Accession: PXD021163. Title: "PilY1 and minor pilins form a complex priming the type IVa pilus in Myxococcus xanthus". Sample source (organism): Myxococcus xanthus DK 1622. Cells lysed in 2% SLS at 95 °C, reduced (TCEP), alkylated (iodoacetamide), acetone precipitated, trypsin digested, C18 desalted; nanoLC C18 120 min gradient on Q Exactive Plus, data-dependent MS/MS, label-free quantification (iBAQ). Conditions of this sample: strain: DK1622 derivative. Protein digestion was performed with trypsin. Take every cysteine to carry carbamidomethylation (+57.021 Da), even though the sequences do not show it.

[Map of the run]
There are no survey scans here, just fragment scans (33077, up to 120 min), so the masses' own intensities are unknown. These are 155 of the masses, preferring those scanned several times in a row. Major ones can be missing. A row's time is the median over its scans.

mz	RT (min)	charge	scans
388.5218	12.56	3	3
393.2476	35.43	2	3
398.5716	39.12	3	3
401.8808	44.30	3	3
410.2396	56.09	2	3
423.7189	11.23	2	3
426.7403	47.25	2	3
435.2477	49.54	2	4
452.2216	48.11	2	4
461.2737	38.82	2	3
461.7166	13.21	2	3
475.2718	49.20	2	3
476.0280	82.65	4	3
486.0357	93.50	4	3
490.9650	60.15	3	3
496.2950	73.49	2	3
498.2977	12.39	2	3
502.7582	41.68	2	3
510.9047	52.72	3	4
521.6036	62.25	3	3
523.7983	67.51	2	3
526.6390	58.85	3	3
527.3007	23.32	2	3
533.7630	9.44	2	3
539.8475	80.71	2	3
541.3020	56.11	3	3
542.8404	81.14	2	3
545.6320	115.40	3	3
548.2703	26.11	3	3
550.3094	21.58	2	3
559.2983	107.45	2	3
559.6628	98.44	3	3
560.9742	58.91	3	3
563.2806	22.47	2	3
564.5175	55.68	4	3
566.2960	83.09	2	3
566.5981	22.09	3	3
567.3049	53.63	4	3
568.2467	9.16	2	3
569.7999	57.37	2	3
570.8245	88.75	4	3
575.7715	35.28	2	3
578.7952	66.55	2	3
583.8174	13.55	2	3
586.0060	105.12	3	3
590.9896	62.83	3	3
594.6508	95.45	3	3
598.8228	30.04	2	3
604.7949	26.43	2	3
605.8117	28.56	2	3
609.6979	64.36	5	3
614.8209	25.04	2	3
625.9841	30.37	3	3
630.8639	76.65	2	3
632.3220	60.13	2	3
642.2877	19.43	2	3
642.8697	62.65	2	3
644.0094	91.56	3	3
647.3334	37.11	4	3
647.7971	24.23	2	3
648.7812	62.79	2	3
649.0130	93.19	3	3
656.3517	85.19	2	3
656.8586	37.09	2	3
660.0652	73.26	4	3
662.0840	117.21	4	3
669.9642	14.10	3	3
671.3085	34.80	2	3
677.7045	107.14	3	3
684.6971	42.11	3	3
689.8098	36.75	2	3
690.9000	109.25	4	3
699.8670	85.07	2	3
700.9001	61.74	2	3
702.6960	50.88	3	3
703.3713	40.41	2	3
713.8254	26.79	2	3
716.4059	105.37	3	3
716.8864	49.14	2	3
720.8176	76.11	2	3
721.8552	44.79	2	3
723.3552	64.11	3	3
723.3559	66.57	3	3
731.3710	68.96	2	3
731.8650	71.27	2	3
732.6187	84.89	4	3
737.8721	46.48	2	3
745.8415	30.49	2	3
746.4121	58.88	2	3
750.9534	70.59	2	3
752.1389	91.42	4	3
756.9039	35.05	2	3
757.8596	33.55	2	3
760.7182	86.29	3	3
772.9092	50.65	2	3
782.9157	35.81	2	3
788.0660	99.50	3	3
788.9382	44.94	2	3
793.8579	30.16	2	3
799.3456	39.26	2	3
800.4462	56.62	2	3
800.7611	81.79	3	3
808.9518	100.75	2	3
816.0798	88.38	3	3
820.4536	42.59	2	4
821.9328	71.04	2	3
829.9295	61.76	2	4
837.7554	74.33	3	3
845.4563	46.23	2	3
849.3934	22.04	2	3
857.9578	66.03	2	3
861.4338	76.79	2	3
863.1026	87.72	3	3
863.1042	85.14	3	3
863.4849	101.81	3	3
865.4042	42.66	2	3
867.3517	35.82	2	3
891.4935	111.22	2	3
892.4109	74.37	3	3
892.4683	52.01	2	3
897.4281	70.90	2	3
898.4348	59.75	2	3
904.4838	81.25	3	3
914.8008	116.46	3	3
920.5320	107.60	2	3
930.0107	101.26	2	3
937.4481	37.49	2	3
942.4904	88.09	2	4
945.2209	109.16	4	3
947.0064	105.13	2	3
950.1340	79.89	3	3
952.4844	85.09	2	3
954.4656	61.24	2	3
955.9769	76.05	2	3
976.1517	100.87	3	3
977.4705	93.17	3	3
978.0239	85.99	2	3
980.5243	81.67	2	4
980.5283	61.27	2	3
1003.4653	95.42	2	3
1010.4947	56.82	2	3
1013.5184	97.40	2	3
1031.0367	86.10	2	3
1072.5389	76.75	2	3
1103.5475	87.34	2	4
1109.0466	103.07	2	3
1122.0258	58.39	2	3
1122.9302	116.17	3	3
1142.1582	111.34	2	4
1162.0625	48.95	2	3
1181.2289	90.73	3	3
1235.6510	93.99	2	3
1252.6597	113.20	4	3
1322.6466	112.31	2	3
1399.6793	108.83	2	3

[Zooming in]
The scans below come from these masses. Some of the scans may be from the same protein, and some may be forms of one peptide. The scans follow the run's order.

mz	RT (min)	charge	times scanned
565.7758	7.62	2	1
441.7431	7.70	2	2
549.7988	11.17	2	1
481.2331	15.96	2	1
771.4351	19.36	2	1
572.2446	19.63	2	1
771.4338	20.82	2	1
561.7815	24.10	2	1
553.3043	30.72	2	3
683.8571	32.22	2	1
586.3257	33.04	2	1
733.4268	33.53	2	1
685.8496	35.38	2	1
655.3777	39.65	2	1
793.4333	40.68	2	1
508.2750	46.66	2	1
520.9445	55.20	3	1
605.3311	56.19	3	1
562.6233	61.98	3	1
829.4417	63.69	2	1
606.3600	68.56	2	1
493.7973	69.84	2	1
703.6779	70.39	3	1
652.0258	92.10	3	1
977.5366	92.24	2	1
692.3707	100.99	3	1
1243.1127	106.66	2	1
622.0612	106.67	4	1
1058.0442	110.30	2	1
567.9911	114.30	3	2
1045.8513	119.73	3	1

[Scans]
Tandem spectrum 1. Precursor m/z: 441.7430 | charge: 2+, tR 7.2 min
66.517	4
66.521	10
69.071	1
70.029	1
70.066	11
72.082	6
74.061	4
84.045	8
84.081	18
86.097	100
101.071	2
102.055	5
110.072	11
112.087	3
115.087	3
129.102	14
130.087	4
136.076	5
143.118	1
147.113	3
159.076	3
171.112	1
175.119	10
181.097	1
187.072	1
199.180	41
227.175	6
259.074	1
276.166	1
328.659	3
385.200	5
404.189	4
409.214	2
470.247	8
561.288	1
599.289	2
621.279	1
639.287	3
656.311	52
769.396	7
Interpretation: IIGEGHTR [high, 99%]
Source protein: Enoyl-CoA hydratase/isomerase family protein (MXAN_5841, Q1D045)
Ion assignments: imm(T) = 74.061, imm(E-H2O) = 84.045, imm(L/I) = 86.097, imm(E) = 102.055, imm(H) = 110.072, imm(R-NH3) = 112.087, internal-IG-CO = 143.118, internal-GE-CO = 159.076, internal-IG = 171.112, y1 = 175.119, internal-GE = 187.072, a2 = 199.180, b2 = 227.175, y2 = 276.166, y6++ = 328.659, y7++ = 385.200, y4 = 470.247, y5 = 599.289, y6-NH3 = 639.287, y6 = 656.311, y7 = 769.396

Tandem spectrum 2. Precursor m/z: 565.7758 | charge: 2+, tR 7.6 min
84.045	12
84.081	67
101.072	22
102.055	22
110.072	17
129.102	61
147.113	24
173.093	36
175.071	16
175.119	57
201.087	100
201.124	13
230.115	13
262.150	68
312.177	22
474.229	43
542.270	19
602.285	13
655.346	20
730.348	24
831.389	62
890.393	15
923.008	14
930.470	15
Interpretation: AEVTQQPDSR [high, 99%]
Source protein: Maltooligosyltrehalose synthase (treY, Q1DC38)
Ion assignments: imm(E-H2O) = 84.045, imm(Q) = 101.072, imm(E) = 102.055, a2 = 173.093, y1 = 175.119, b2 = 201.087, internal-VT = 201.124, internal-TQ = 230.115, y2 = 262.150, y4 = 474.229, y5 = 602.285, y6 = 730.348, y7 = 831.389, y8 = 930.470

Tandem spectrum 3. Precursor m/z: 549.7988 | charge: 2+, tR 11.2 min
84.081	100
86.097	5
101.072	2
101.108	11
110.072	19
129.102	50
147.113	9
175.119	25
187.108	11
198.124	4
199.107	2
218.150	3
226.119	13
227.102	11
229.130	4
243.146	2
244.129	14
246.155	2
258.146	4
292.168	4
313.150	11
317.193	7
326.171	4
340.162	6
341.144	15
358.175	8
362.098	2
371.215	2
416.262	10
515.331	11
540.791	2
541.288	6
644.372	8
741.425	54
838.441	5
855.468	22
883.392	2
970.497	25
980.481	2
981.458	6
Interpretation: KDNPEVVAAR [high, 99%]
Source protein: UDP-N-acetylmuramate--L-alanine ligase (murC, Q1D0T1)
Ion assignments: imm(K-NH3) = 84.081, a1 = 101.108, y1 = 175.119, b2-H2O = 226.119, b2-NH3 = 227.102, y2-NH3 = 229.130, b2 = 244.129, y2 = 246.155, y3 = 317.193, internal-PEV = 326.171, b3-H2O = 340.162, b3-NH3 = 341.144, b3 = 358.175, y7++ = 371.215, y4 = 416.262, y5 = 515.331, prec-H2O++ = 540.791, prec-NH3++ = 541.288, y6 = 644.372, y7 = 741.425, y8-NH3 = 838.441, y8 = 855.468, y9 = 970.497

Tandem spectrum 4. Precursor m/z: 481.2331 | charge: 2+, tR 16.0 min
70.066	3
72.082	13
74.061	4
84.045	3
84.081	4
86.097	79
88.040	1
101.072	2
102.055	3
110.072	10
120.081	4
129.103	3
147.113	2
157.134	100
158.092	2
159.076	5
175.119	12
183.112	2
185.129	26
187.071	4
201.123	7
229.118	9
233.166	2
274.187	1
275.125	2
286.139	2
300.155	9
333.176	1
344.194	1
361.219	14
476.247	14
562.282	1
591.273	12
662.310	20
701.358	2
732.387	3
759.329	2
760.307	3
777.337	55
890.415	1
Interpretation: ALDADDSVR [high, 99%]
Source protein: Enoyl-CoA hydratase/isomerase family protein (MXAN_5841, Q1D045)
Ion assignments: imm(V) = 72.082, imm(L/I) = 86.097, imm(D) = 88.040, a2 = 157.134, y1-NH3 = 158.092, internal-DA-CO = 159.076, y1 = 175.119, b2 = 185.129, internal-DA = 187.071, y2 = 274.187, b3 = 300.155, y3-NH3 = 344.194, y3 = 361.219, y4 = 476.247, y5 = 591.273, y6 = 662.310, y7-H2O = 759.329, y7-NH3 = 760.307, y7 = 777.337, y8 = 890.415
Another precursor seems to contribute: VEGLASAGEK, charge 2, m/z 480.75; its peaks: y1 = 147.113, b2 = 229.118, b3 = 286.139, y3 = 333.176, y6 = 562.282, y8 = 732.387

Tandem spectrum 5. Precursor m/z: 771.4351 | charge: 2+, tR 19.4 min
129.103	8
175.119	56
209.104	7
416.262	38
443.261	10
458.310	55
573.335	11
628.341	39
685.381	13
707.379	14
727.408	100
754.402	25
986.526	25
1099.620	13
Interpretation: KAATALETKPDGLAR [high, 99%]
Source protein: Uncharacterized protein (MXAN_4180, Q1D4R8)
Ion assignments: y1 = 175.119, y4 = 416.262, b5 = 443.261, y6 = 628.341, b7 = 685.381, y9 = 986.526, y10 = 1099.620

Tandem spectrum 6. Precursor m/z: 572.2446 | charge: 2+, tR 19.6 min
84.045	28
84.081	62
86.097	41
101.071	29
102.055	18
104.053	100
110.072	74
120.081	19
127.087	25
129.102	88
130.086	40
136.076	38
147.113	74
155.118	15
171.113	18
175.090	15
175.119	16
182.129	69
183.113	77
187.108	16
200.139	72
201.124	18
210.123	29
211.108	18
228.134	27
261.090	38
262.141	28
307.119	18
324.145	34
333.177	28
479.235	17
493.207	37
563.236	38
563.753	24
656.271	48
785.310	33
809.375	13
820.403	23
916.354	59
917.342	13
Interpretation: QVMEYCADK [high, 99%]
Source protein: Enoyl-CoA hydratase/isomerase family protein (MXAN_5841, Q1D045)
Ion assignments: imm(E-H2O) = 84.045, imm(K-NH3) = 84.081, a1 = 101.071, imm(E) = 102.055, imm(M) = 104.053, y1-H2O = 129.102, y1-NH3 = 130.086, imm(Y) = 136.076, y1 = 147.113, a2 = 200.139, b2-H2O = 210.123, b2-NH3 = 211.108, b2 = 228.134, internal-ME = 261.090, y2 = 262.141, y3 = 333.177, y4 = 493.207, prec-H2O++ = 563.236, y5 = 656.271, y6 = 785.310, y7 = 916.354

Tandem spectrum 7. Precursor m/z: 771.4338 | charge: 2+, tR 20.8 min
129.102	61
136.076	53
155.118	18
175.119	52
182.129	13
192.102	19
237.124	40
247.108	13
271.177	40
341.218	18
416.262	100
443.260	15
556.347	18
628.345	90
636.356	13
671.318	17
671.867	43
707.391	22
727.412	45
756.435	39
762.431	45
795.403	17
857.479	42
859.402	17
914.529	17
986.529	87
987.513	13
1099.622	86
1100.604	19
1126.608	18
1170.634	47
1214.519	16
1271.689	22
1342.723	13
The same precursor as scan 5. Shared peaks include scan 5's b5, y1, y4, y6, y9 and y10.
Interpretation: KAATALETKPDGLAR [high, 99%]
Source protein: Uncharacterized protein (MXAN_4180, Q1D4R8)
Ion assignments: y1 = 175.119, b2-H2O = 182.129, b3 = 271.177, y4 = 416.262, b5 = 443.260, b6 = 556.347, y6 = 628.345, y12++ = 636.356, y13++ = 671.867, y14++ = 707.391, y7 = 756.435, prec-H2O++ = 762.431, y8 = 857.479, b9 = 914.529, y9 = 986.529, y10 = 1099.622, b11 = 1126.608, y11 = 1170.634, y12 = 1271.689, y13 = 1342.723

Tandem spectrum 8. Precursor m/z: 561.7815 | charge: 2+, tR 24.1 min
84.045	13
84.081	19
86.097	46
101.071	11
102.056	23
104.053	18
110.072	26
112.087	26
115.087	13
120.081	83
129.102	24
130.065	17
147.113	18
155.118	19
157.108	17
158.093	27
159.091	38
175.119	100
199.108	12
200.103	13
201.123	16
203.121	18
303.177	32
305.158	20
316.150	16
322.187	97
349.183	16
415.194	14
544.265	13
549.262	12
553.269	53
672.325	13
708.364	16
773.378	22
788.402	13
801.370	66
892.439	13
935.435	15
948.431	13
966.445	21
Interpretation: REESLGEFR [high, 99%]
Source protein: UDP-N-acetylmuramate--L-alanine ligase (murC, Q1D0T1)
Ion assignments: imm(E-H2O) = 84.045, imm(L/I) = 86.097, imm(E) = 102.056, imm(R-NH3) = 112.087, imm(F) = 120.081, y1-H2O = 157.108, y1-NH3 = 158.093, y1 = 175.119, internal-SL = 201.123, y2-NH3 = 305.158, y2 = 322.187, b3 = 415.194, prec-NH3++ = 553.269, b6 = 672.325, y6 = 708.364, a7 = 773.378, b7 = 801.370, b8 = 948.431, y8 = 966.445

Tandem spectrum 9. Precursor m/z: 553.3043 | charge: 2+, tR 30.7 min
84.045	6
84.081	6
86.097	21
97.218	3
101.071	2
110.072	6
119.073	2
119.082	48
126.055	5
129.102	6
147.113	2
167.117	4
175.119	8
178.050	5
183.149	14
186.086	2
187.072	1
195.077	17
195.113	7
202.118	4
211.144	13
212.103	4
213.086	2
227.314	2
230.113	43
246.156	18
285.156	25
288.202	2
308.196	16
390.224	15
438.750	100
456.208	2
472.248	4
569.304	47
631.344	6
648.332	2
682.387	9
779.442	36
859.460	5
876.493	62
Interpretation: TQPPLPPEAR [high, 99%]
Source protein: Uncharacterized protein (MXAN_4180, Q1D4R8)
Ion assignments: imm(E-H2O) = 84.045, imm(L/I) = 86.097, imm(Q) = 101.071, internal-PP-CO = 167.117, y1 = 175.119, internal-PL-CO = 183.149, internal-PP = 195.113, a2 = 202.118, internal-PL = 211.144, b2-H2O = 212.103, b2-NH3 = 213.086, b2 = 230.113, y2 = 246.156, y5++ = 285.156, internal-PPL = 308.196, y7++ = 390.224, y8++ = 438.750, y4 = 472.248, y5 = 569.304, internal-PPLPPE = 631.344, y6 = 682.387, y7 = 779.442, y8-NH3 = 859.460, y8 = 876.493

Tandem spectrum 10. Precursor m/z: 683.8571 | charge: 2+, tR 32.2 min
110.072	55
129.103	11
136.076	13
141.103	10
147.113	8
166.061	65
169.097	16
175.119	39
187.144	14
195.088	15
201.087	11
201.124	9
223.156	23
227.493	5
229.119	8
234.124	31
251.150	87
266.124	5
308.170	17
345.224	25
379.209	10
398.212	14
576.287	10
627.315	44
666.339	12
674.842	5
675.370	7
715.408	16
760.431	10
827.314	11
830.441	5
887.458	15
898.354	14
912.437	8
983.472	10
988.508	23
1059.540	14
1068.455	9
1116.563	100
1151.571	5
Interpretation: IHGATGDALADAVR [high, 99%]
Source protein: UDP-N-acetylmuramate--L-alanine ligase (murC, Q1D0T1)
Ion assignments: imm(H) = 110.072, y1 = 175.119, internal-HG = 195.088, a2 = 223.156, b2 = 251.150, internal-HGA = 266.124, b3 = 308.170, y3 = 345.224, b4 = 379.209, y13++ = 627.315, y7 = 715.408, y8 = 830.441, y9 = 887.458, y10 = 988.508, y11 = 1059.540, y12 = 1116.563

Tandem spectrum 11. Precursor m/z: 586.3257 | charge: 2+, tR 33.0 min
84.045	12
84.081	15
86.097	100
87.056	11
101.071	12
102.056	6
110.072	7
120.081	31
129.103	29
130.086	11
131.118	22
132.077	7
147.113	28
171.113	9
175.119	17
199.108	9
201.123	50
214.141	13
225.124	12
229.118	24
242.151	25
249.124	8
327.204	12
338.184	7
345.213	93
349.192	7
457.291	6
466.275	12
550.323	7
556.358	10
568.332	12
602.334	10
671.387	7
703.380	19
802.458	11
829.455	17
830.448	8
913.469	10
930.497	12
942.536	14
Interpretation: LQQVTGPVMAK [fairly high, 90%]
Source protein: Maltooligosyltrehalose synthase (treY, Q1DC38)
Ion assignments: imm(Q-NH3) = 84.045, imm(K-NH3) = 84.081, imm(L/I) = 86.097, imm(Q) = 101.071, y1-H2O = 129.103, y1-NH3 = 130.086, y1 = 147.113, y2-NH3 = 201.123, b2-NH3 = 225.124, b2 = 242.151, y3 = 349.192, y6 = 602.334, y7 = 703.380, y8 = 802.458, y9-NH3 = 913.469, y9 = 930.497

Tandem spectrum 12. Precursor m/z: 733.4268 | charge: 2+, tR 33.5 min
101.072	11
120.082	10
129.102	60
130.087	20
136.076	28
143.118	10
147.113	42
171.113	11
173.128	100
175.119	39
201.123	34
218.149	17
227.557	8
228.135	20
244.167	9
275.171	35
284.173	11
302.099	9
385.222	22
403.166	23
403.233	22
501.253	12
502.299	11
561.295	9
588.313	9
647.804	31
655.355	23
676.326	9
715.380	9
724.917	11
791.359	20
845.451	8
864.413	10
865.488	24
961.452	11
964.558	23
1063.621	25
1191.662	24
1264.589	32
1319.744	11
Interpretation: RIAENAPLVVQGAK [high, 99%]
Source protein: Enoyl-CoA hydratase/isomerase family protein (MXAN_5841, Q1D045)
Ion assignments: imm(Q) = 101.072, y1-H2O = 129.102, y1-NH3 = 130.087, y1 = 147.113, y2-NH3 = 201.123, y2 = 218.149, y3 = 275.171, y4-H2O = 385.222, y4 = 403.233, y5 = 502.299, b6 = 655.355, prec-NH3++ = 724.917, b8 = 865.488, b9 = 964.558, b10 = 1063.621, b13 = 1319.744

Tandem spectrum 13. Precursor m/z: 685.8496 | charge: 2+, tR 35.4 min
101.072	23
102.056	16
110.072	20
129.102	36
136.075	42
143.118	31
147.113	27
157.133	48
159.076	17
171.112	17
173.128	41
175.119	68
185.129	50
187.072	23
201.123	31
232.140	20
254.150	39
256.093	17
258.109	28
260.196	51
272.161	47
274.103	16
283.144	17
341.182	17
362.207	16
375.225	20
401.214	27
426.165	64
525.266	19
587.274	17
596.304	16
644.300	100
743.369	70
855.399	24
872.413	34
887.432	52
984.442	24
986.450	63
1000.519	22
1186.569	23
Interpretation: LASLNEVGGEPER [high, 99%]
Source protein: Maltooligosyltrehalose synthase (treY, Q1DC38)
Ion assignments: imm(E) = 102.056, a2 = 157.133, internal-AS = 159.076, internal-SL-CO = 173.128, y1 = 175.119, b2 = 185.129, internal-SL = 201.123, b3-H2O = 254.150, b3 = 272.161, y3 = 401.214, y5 = 587.274, y6 = 644.300, y7 = 743.369, y8 = 872.413, y9 = 986.450, y11 = 1186.569
Another precursor seems to contribute: ADSIECVAYSQK, charge 2, m/z 685.82; its peaks: y1 = 147.113, b2 = 187.072, b3 = 274.103, y3 = 362.207, y4 = 525.266, y5 = 596.304, y7 = 855.399, y8 = 984.442

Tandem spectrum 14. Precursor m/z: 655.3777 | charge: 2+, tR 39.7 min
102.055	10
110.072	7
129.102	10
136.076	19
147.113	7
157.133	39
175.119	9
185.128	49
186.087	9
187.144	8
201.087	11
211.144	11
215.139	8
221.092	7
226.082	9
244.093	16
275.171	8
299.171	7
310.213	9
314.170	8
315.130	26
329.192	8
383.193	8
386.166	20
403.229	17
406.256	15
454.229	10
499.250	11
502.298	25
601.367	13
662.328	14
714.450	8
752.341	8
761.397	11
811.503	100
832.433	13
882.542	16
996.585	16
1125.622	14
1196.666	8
Compared with scan 12, this peptide measures about 156.10 Da lighter. Recurring here: that scan's y1, y3, y4 and y5. Moved by the same mass: scan 12's b6 to 499.250 (b5 here).
Interpretation: IAENAPLVVQGAK [high, 99%]
Source protein: Enoyl-CoA hydratase/isomerase family protein (MXAN_5841, Q1D045)
Ion assignments: imm(E) = 102.055, y1-H2O = 129.102, y1 = 147.113, a2 = 157.133, b2 = 185.128, internal-NA = 186.087, internal-AE = 201.087, internal-PL = 211.144, internal-EN-H2O = 226.082, internal-EN = 244.093, y3 = 275.171, internal-PLV = 310.213, b3 = 314.170, internal-AEN = 315.130, internal-AENA = 386.166, y4 = 403.229, y8++ = 406.256, b5 = 499.250, y5 = 502.298, y6 = 601.367, y7 = 714.450, y8 = 811.503, y9 = 882.542, y10 = 996.585, y11 = 1125.622, y12 = 1196.666

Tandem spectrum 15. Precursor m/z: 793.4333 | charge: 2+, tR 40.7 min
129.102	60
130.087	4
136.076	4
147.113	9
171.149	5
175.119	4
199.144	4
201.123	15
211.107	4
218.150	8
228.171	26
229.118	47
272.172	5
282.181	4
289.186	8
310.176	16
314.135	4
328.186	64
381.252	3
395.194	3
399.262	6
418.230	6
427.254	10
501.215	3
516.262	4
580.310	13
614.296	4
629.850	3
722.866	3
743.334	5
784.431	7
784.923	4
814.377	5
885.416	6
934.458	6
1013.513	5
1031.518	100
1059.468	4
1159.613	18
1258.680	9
Interpretation: EVVVKPGTNMIEAAK [high, 99%]
Source protein: 2Fe-2S iron-sulfur cluster binding domain-containing protein (HNV28_23970, A0A7Y4ILJ2)
Ion assignments: y1-H2O = 129.102, y1-NH3 = 130.087, y1 = 147.113, internal-VV-CO = 171.149, internal-VV = 199.144, a2 = 201.123, b2-H2O = 211.107, y2 = 218.150, internal-VK = 228.171, b2 = 229.118, y3 = 289.186, b3-H2O = 310.176, b3 = 328.186, a4 = 399.262, y4 = 418.230, b4 = 427.254, internal-PGTNM = 501.215, y10++ = 516.262, y11++ = 580.310, internal-PGTNMI = 614.296, y12++ = 629.850, prec-H2O++ = 784.431, prec-NH3++ = 784.923, y9 = 934.458, y10-H2O = 1013.513, y10 = 1031.518, y11 = 1159.613, y12 = 1258.680

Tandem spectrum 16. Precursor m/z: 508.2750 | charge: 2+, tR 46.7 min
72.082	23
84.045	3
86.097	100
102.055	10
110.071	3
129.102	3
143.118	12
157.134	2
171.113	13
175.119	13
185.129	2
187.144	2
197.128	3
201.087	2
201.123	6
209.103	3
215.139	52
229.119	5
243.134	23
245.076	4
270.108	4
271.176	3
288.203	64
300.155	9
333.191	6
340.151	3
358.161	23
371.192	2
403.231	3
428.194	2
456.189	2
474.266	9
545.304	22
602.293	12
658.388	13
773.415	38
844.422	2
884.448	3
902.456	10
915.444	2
Interpretation: LEDLAADIR [high, 99%]
Source protein: Uncharacterized protein (MXAN_4180, Q1D4R8)
Ion assignments: imm(E-H2O) = 84.045, imm(L/I) = 86.097, imm(E) = 102.055, internal-LA-CO = 157.134, y1 = 175.119, internal-LA = 185.129, internal-DL-CO = 201.123, a2 = 215.139, internal-DL = 229.119, b2 = 243.134, internal-ED = 245.076, y2-NH3 = 271.176, y2 = 288.203, internal-DLA = 300.155, b3-H2O = 340.151, b3 = 358.161, internal-DLAA = 371.192, y3 = 403.231, y4 = 474.266, y5 = 545.304, y6 = 658.388, y7 = 773.415, y8-H2O = 884.448, y8 = 902.456

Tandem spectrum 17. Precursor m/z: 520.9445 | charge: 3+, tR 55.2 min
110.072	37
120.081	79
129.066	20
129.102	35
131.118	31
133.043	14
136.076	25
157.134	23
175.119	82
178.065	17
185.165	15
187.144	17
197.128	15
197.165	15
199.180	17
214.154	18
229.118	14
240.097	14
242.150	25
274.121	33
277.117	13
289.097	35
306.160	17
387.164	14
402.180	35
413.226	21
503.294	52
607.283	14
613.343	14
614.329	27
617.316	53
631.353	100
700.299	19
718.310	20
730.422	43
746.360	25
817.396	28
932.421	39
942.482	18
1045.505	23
Interpretation: QQFEGQIVQSLQR [fairly high, 90%]
Source protein: Uncharacterized protein (MXAN_4180, Q1D4R8)
Ion assignments: imm(F) = 120.081, y1 = 175.119, internal-QI-CO = 214.154, b2-NH3 = 240.097, internal-QI = 242.150, internal-FE = 277.117, b3-NH3 = 387.164, y4 = 503.294, y5-H2O = 613.343, y5-NH3 = 614.329, y5 = 631.353, b6-H2O = 700.299, b6 = 718.310, y6 = 730.422

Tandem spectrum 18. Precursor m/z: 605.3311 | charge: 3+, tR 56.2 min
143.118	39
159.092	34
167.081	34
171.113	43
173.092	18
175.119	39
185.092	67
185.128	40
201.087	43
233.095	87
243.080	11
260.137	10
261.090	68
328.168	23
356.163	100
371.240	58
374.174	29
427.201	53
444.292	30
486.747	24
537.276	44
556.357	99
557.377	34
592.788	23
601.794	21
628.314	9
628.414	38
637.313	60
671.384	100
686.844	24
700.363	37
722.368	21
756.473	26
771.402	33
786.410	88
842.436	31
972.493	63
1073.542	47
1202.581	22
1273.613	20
Interpretation: RLTEAEAASEQALAVVR [high, 99%]
Source protein: Uncharacterized protein (MXAN_4180, Q1D4R8)
Ion assignments: y1 = 175.119, b3 = 371.240, y4 = 444.292, y5 = 557.377, y6 = 628.414, b6 = 700.363, y7 = 756.473, b7 = 771.402, b8 = 842.436

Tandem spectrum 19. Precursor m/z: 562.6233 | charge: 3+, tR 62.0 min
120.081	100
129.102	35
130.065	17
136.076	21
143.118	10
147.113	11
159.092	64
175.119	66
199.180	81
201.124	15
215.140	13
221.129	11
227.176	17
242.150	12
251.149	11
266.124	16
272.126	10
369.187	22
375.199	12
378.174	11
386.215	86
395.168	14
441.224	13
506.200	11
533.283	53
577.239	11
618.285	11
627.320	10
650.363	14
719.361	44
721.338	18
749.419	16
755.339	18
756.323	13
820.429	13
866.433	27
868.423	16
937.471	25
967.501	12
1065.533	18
Interpretation: LIQEHQAFWFPNR [high, 99%]
Source protein: Uncharacterized protein (MXAN_4180, Q1D4R8)
Ion assignments: imm(F) = 120.081, imm(W) = 159.092, y1 = 175.119, a2 = 199.180, b2 = 227.176, internal-IQ = 242.150, internal-HQ = 266.124, y3-NH3 = 369.187, b6++ = 375.199, y3 = 386.215, internal-QEH = 395.168, y4 = 533.283, y5 = 719.361, y11-H2O++ = 721.338, b7 = 820.429, y6 = 866.433, y7 = 937.471, b8 = 967.501, y8 = 1065.533
Another precursor seems to contribute: GIIHTAGVLEDGVILHQDAER, charge 4, m/z 561.55; its peaks: y5 = 618.285, b7 = 650.363, y6 = 755.339, y7 = 868.423

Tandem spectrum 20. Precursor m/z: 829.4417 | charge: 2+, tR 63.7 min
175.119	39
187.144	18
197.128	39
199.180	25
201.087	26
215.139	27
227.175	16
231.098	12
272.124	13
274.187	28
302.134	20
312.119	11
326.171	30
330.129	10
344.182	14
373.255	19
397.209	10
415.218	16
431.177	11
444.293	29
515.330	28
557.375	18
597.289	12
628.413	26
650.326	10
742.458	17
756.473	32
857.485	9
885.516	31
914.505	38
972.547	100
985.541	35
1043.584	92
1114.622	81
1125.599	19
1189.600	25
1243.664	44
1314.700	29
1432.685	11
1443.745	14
Against scan 18, the neutral mass is about 156.10 Da lighter. The peaks in common include scan 18's y1, y4, y5, y6 and y7. Moved by the same mass: scan 18's b3 to 215.139 (b2 here).
Interpretation: LTEAEAASEQALAVVR [high, 99%]
Source protein: Uncharacterized protein (MXAN_4180, Q1D4R8)
Ion assignments: y1 = 175.119, a2 = 187.144, b2-H2O = 197.128, internal-EA = 201.087, b2 = 215.139, internal-TE = 231.098, internal-AEA = 272.124, y2 = 274.187, internal-TEA = 302.134, internal-EAE-H2O = 312.119, b3-H2O = 326.171, internal-EAE = 330.129, b3 = 344.182, y3 = 373.255, b4-H2O = 397.209, b4 = 415.218, internal-TEAE = 431.177, y4 = 444.293, y5 = 557.375, b6-H2O = 597.289, y6 = 628.413, y7 = 756.473, y8 = 885.516, y9 = 972.547, y10 = 1043.584, y11 = 1114.622, y12 = 1243.664, y13 = 1314.700, y14 = 1443.745
Another precursor seems to contribute: LLDQGM(ox)AGDNIGALVR, charge 2, m/z 829.93; its peaks: b2 = 227.175, y5 = 515.330, y7 = 742.458, y8 = 857.485, y9 = 914.505, y10 = 985.541, y12 = 1189.600, y14 = 1432.685

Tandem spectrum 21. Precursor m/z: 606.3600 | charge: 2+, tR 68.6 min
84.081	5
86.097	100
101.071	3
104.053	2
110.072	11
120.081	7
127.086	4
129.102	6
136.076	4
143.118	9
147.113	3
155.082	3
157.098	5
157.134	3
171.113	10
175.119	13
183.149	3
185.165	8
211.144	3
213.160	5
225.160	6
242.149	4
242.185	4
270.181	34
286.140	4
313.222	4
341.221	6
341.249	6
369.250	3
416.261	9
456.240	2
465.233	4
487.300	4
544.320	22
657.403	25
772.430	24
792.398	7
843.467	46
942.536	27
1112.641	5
Interpretation: VGIVADLGALQR [high, 99%]
Source protein: Enoyl-CoA hydratase/isomerase family protein (MXAN_5841, Q1D045)
Ion assignments: imm(L/I) = 86.097, imm(Q) = 101.071, a2 = 129.102, internal-GI-CO = 143.118, b2 = 157.098, internal-GI = 171.113, y1 = 175.119, internal-IV-CO = 185.165, internal-IV = 213.160, internal-LQ = 242.149, a3 = 242.185, b3 = 270.181, internal-VAD = 286.140, b4 = 369.250, y3 = 416.261, y4 = 487.300, y5 = 544.320, y6 = 657.403, y7 = 772.430, y8 = 843.467, y9 = 942.536, y11 = 1112.641

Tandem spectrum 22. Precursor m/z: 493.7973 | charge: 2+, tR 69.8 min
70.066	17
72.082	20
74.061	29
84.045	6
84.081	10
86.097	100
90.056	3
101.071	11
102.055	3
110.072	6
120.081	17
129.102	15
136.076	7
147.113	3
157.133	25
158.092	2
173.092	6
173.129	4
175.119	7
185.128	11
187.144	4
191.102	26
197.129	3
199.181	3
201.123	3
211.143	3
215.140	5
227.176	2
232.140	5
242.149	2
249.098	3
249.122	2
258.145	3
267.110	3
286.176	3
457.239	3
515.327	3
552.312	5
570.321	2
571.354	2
Interpretation: ALQGSIILTA [high, 99%]
Source protein: Uncharacterized protein (MXAN_4180, Q1D4R8)
Ion assignments: imm(T) = 74.061, imm(Q-NH3) = 84.045, imm(L/I) = 86.097, y1 = 90.056, imm(Q) = 101.071, a2 = 157.133, y2-H2O = 173.092, internal-SI-CO = 173.129, b2 = 185.128, internal-LT-CO = 187.144, y2 = 191.102, internal-LT-H2O = 197.129, internal-II-CO = 199.181, internal-SI = 201.123, internal-LT = 215.140, internal-II = 227.176, internal-LQ = 242.149, internal-GSI = 258.145, y3-H2O = 286.176, b5 = 457.239, b6-H2O = 552.312, b6 = 570.321

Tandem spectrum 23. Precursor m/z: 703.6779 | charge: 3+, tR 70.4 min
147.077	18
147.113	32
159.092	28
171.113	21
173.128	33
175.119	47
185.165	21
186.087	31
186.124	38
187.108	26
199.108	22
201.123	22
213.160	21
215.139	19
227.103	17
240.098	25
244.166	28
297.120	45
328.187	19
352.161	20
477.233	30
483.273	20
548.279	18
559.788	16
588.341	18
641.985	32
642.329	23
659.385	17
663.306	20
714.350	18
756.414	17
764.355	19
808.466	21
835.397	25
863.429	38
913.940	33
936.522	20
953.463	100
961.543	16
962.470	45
Interpretation: EQGMGQVLDVVPNHMGIER [low, 60%]
Source protein: Maltooligosyltrehalose synthase (treY, Q1DC38), if the peptide is right
Ion assignments: y1 = 175.119, b2-H2O = 240.098, b3-H2O = 297.120, internal-VLD = 328.187, y8++ = 477.233, y8 = 953.463

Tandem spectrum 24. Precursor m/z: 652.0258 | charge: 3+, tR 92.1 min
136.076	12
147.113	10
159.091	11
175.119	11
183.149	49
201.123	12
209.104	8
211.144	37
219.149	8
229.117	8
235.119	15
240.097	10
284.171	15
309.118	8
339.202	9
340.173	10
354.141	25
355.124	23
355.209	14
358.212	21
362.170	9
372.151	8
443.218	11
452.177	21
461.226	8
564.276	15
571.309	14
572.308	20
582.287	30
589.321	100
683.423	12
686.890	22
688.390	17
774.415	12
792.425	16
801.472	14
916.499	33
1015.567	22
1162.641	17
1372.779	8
Interpretation: QGADPLPLFVDLVPHAHK [high, 99%]
Source protein: Uncharacterized protein (MXAN_4180, Q1D4R8)
Ion assignments: y1 = 147.113, internal-PL-CO = 183.149, internal-DL-CO = 201.123, internal-HA = 209.104, internal-PL = 211.144, internal-DL = 229.117, internal-PH = 235.119, b3-NH3 = 240.097, y2 = 284.171, b4-H2O = 354.141, b4-NH3 = 355.124, y3 = 355.209, internal-PLF = 358.212, internal-FVD = 362.170, b4 = 372.151, b5-NH3 = 452.177, b6-H2O = 564.276, internal-PLFVD = 572.308, b6 = 582.287, y5 = 589.321, y12++ = 686.890, y6 = 688.390, b8-H2O = 774.415, b8 = 792.425, y7 = 801.472, y8 = 916.499, y9 = 1015.567, y10 = 1162.641, y12 = 1372.779

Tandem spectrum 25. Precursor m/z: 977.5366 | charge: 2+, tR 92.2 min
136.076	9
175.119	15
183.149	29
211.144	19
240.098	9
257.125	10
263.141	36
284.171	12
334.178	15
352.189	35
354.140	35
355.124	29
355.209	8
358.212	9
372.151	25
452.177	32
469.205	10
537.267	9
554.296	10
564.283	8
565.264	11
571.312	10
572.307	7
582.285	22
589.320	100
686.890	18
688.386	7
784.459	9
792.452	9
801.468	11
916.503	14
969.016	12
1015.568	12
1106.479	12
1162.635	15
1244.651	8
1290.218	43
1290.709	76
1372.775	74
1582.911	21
The same neutral mass as scan 24, in a different charge state and at about the same time. The peaks in common include scan 24's y5, y6, y7, y8, y9, y10, y12 and y12++.
Interpretation: QGADPLPLFVDLVPHAHK [fairly high, 90%]
Source protein: Uncharacterized protein (MXAN_4180, Q1D4R8)
Ion assignments: internal-PL-CO = 183.149, internal-PL = 211.144, b3-NH3 = 240.098, b3 = 257.125, y2 = 284.171, b4-H2O = 354.140, b4-NH3 = 355.124, y3 = 355.209, internal-PLF = 358.212, b4 = 372.151, b5-NH3 = 452.177, b5 = 469.205, a6 = 554.296, b6-H2O = 564.283, b6-NH3 = 565.264, internal-PLFVD = 572.307, b6 = 582.285, y5 = 589.320, y12++ = 686.890, y6 = 688.386, y7 = 801.468, y8 = 916.503, prec-NH3++ = 969.016, y9 = 1015.568, y10 = 1162.635, y12 = 1372.775, y14 = 1582.911

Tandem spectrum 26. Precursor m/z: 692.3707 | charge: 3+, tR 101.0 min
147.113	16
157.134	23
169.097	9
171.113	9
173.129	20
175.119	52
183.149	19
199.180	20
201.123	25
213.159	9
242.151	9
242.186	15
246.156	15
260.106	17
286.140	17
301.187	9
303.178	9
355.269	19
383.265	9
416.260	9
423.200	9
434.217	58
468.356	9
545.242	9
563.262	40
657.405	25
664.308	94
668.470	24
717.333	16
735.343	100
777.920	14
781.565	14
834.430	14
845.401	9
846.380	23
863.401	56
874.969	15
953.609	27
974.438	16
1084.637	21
Interpretation: LKLLSLIGDMQQATEGMAR [high, 99%]
Source protein: Enoyl-CoA hydratase/isomerase family protein (MXAN_5841, Q1D045)
Ion assignments: internal-IG = 171.113, internal-LS-CO = 173.129, y1 = 175.119, internal-LS = 201.123, b2 = 242.186, y2 = 246.156, internal-MQ = 260.106, internal-IGD = 286.140, b3 = 355.269, y8-H2O++ = 423.200, y4 = 434.217, b4 = 468.356, y5-H2O = 545.242, y5 = 563.262, y6 = 664.308, b6 = 668.470, y7-H2O = 717.333, y7 = 735.343, b7 = 781.565, y8-H2O = 845.401, y8-NH3 = 846.380, y8 = 863.401, b9 = 953.609, y9-NH3 = 974.438, b10 = 1084.637

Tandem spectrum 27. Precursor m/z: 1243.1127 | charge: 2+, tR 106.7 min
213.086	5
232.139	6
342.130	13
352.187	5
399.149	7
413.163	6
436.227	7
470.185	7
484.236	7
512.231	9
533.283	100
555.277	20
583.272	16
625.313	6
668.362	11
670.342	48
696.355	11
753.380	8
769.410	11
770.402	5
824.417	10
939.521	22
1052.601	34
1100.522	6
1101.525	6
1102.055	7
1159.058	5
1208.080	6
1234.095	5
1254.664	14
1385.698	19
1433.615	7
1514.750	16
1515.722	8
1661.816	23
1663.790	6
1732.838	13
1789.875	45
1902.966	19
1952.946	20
Interpretation: APDEGLLGAFEMSDIGLVHPGFGR [high, 99%]
Source protein: Uncharacterized protein (MXAN_4180, Q1D4R8)
Ion assignments: internal-PD = 213.086, y2 = 232.139, internal-PDE = 342.130, internal-PDEG = 399.149, b4 = 413.163, y4 = 436.227, b5 = 470.185, internal-PDEGL = 512.231, y5 = 533.283, a6 = 555.277, b6 = 583.272, a7 = 668.362, y6 = 670.342, b7 = 696.355, b8 = 753.380, y7 = 769.410, b9 = 824.417, y9 = 939.521, y10 = 1052.601, b11 = 1100.522, b11 iso1 = 1101.525, y22++ = 1159.058, prec-H2O++ = 1234.095, y12 = 1254.664, y13 = 1385.698, b14 = 1433.615, y14 = 1514.750, y15 = 1661.816, y16 = 1732.838, y17 = 1789.875, y18 = 1902.966, b19 = 1952.946

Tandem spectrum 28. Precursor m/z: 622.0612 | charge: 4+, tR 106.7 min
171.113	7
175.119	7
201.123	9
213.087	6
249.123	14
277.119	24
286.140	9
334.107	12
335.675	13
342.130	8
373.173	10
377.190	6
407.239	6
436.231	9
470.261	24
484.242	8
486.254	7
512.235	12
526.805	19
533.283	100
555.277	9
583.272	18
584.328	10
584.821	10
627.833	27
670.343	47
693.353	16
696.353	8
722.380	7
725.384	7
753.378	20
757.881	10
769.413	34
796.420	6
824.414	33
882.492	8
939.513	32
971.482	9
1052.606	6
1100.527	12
Same neutral mass as scan 27, in a different charge state and at about the same time. Recurring here: that scan's b9, b11, y4, y5, y6, y7, y9 and y10.
Interpretation: APDEGLLGAFEMSDIGLVHPGFGR [high, 98%]
Source protein: Uncharacterized protein (MXAN_4180, Q1D4R8)
Ion assignments: internal-GL = 171.113, y1 = 175.119, internal-PD = 213.087, internal-FE-CO = 249.123, internal-FE = 277.119, internal-DIG = 286.140, internal-MSD = 334.107, y6++ = 335.675, internal-PDE = 342.130, internal-SDIG = 373.173, internal-GLVH = 407.239, y4 = 436.231, y9++ = 470.261, internal-PDEGL = 512.235, y10++ = 526.805, y5 = 533.283, a6 = 555.277, b6 = 583.272, y12++ = 627.833, y6 = 670.343, y13++ = 693.353, b7 = 696.353, a8 = 725.384, b8 = 753.378, y14++ = 757.881, y7 = 769.413, a9 = 796.420, b9 = 824.414, y8 = 882.492, y9 = 939.513, b10 = 971.482, y10 = 1052.606, b11 = 1100.527

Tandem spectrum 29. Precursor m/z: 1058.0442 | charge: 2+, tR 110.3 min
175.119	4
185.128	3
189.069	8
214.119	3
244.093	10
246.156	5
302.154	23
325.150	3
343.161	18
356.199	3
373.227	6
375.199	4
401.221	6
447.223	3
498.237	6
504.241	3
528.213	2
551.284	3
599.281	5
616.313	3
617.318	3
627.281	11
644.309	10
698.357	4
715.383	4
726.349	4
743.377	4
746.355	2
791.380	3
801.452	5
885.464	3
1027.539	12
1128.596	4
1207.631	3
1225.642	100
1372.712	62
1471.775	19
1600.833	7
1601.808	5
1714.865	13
Interpretation: MGLVNEVFPTPEALLEEAR [high, 99%]
Source protein: Enoyl-CoA hydratase/isomerase family protein (MXAN_5841, Q1D045)
Ion assignments: y1 = 175.119, internal-AL = 185.128, b2 = 189.069, internal-VN = 214.119, internal-NE = 244.093, y2 = 246.156, b3 = 302.154, internal-VNE-H2O = 325.150, internal-VNE = 343.161, a4 = 373.227, y3 = 375.199, b4 = 401.221, b5-NH3 = 498.237, y4 = 504.241, a6 = 616.313, b6-NH3 = 627.281, b6 = 644.309, a7 = 715.383, b7-NH3 = 726.349, b7 = 743.377, y7 = 801.452, y9 = 1027.539, y10 = 1128.596, y11-H2O = 1207.631, y11 = 1225.642, y12 = 1372.712, y13 = 1471.775, y14 = 1600.833, y15 = 1714.865

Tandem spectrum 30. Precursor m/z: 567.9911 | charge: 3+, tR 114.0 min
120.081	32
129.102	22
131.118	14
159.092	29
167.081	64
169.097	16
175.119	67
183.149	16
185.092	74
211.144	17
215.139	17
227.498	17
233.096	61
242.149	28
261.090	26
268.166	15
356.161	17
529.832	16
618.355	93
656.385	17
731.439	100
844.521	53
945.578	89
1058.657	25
Interpretation: EMLQAALTLLSDLKR [high, 99%]
Source protein: Uncharacterized protein (MXAN_4180, Q1D4R8)
Ion assignments: y1 = 175.119, internal-LT = 215.139, a2 = 233.096, internal-LQ = 242.149, b2 = 261.090, b3-H2O = 356.161, y9++ = 529.832, y5 = 618.355, y12-NH3++ = 656.385, y6 = 731.439, y7 = 844.521, y8 = 945.578, y9 = 1058.657

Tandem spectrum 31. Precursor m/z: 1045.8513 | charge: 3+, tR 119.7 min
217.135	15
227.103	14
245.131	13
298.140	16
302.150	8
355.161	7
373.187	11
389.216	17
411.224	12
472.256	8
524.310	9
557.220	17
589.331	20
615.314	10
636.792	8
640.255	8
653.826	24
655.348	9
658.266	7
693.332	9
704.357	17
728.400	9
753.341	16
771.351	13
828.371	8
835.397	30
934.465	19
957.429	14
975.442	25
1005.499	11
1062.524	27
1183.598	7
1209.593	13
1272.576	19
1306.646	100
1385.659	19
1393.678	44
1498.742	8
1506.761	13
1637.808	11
Interpretation: DSPEGATLGFPEAIIMLSPFGAVMDSLGQGK [high, 99%]
Source protein: Uncharacterized protein (MXAN_4180, Q1D4R8)
Ion assignments: internal-FP-CO = 217.135, internal-PE = 227.103, internal-FP = 245.131, internal-PEA = 298.140, internal-GFP = 302.150, internal-PEGA = 355.161, internal-PFGA = 373.187, y4 = 389.216, internal-PEAI = 411.224, internal-PFGAV = 472.256, internal-PEAII = 524.310, b6 = 557.220, y6 = 589.331, b7-H2O = 640.255, y13++ = 653.826, internal-PEAIIM = 655.348, b7 = 658.266, y7 = 704.357, b8-H2O = 753.341, b8 = 771.351, b9 = 828.371, y8 = 835.397, y9 = 934.465, b10-H2O = 957.429, b10 = 975.442, y10 = 1005.499, y11 = 1062.524, y12 = 1209.593, b13 = 1272.576, y13 = 1306.646, b14 = 1385.659, y14 = 1393.678, b15 = 1498.742, y15 = 1506.761, y16 = 1637.808

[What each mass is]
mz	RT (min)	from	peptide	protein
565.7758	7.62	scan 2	AEVTQQPDSR	treY
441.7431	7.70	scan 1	IIGEGHTR	Enoyl-CoA hydratase/isomerase family protein (Q1D045)
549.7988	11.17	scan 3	KDNPEVVAAR	murC
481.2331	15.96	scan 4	ALDADDSVR	Enoyl-CoA hydratase/isomerase family protein (Q1D045)
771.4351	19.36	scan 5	KAATALETKPDGLAR	Uncharacterized protein (Q1D4R8)
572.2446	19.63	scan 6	QVMEYCADK	Enoyl-CoA hydratase/isomerase family protein (Q1D045)
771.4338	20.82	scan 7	KAATALETKPDGLAR	Uncharacterized protein (Q1D4R8)
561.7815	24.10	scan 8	REESLGEFR	murC
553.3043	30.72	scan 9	TQPPLPPEAR	Uncharacterized protein (Q1D4R8)
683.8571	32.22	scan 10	IHGATGDALADAVR	murC
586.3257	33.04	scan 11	LQQVTGPVMAK	treY
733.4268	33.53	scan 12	RIAENAPLVVQGAK	Enoyl-CoA hydratase/isomerase family protein (Q1D045)
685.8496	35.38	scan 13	LASLNEVGGEPER	treY
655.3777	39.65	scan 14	IAENAPLVVQGAK	Enoyl-CoA hydratase/isomerase family protein (Q1D045)
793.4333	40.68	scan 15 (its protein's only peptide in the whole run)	EVVVKPGTNMIEAAK	2Fe-2S iron-sulfur cluster binding domain-containing protein (A0A7Y4ILJ2) (rests on one peptide)
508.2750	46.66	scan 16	LEDLAADIR	Uncharacterized protein (Q1D4R8)
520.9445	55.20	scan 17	QQFEGQIVQSLQR	Uncharacterized protein (Q1D4R8)
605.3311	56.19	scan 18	RLTEAEAASEQALAVVR	Uncharacterized protein (Q1D4R8)
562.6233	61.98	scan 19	LIQEHQAFWFPNR	Uncharacterized protein (Q1D4R8)
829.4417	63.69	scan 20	LTEAEAASEQALAVVR	Uncharacterized protein (Q1D4R8)
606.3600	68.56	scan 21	VGIVADLGALQR	Enoyl-CoA hydratase/isomerase family protein (Q1D045)
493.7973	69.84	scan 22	ALQGSIILTA	Uncharacterized protein (Q1D4R8)
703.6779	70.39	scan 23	EQGMGQVLDVVPNHMGIER (uncertain)	treY, if the peptide is right
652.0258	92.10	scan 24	QGADPLPLFVDLVPHAHK	Uncharacterized protein (Q1D4R8)
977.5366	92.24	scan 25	QGADPLPLFVDLVPHAHK	Uncharacterized protein (Q1D4R8)
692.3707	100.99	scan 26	LKLLSLIGDMQQATEGMAR	Enoyl-CoA hydratase/isomerase family protein (Q1D045)
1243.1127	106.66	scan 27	APDEGLLGAFEMSDIGLVHPGFGR	Uncharacterized protein (Q1D4R8)
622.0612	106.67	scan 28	APDEGLLGAFEMSDIGLVHPGFGR	Uncharacterized protein (Q1D4R8)
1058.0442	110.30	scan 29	MGLVNEVFPTPEALLEEAR	Enoyl-CoA hydratase/isomerase family protein (Q1D045)
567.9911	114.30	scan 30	EMLQAALTLLSDLKR	Uncharacterized protein (Q1D4R8)
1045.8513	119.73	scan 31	DSPEGATLGFPEAIIMLSPFGAVMDSLGQGK	Uncharacterized protein (Q1D4R8)

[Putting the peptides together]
- Scans 1, 4, 6, 12, 14, 21, 26 and 29: 8 peptides of Enoyl-CoA hydratase/isomerase family protein (MXAN_5841, Q1D045). These scans cover residues 44-52, 91-109, 151-162, 166-173, 190-208 and 213-235 of its 275 residues.
- Scans 2, 11 and 13: 3 peptides of Maltooligosyltrehalose synthase (treY, Q1DC38). These scans cover residues 408-417, 608-618 and 631-643 of its 1013 residues. Scan 23 may belong here too.
- Scans 3, 8 and 10: 3 peptides of UDP-N-acetylmuramate--L-alanine ligase (murC, Q1D0T1). These scans cover residues 86-95, 272-280 and 402-415 of its 472 residues.
- Scans 5, 7, 9, 16, 17, 18, 19, 20, 22, 24, 25, 27, 28, 30 and 31: 12 peptides of Uncharacterized protein (MXAN_4180, Q1D4R8). These scans cover residues 131-174, 178-186, 232-246, 255-277, 345-386, 439-453, 467-483 and 485-494 of its 494 residues.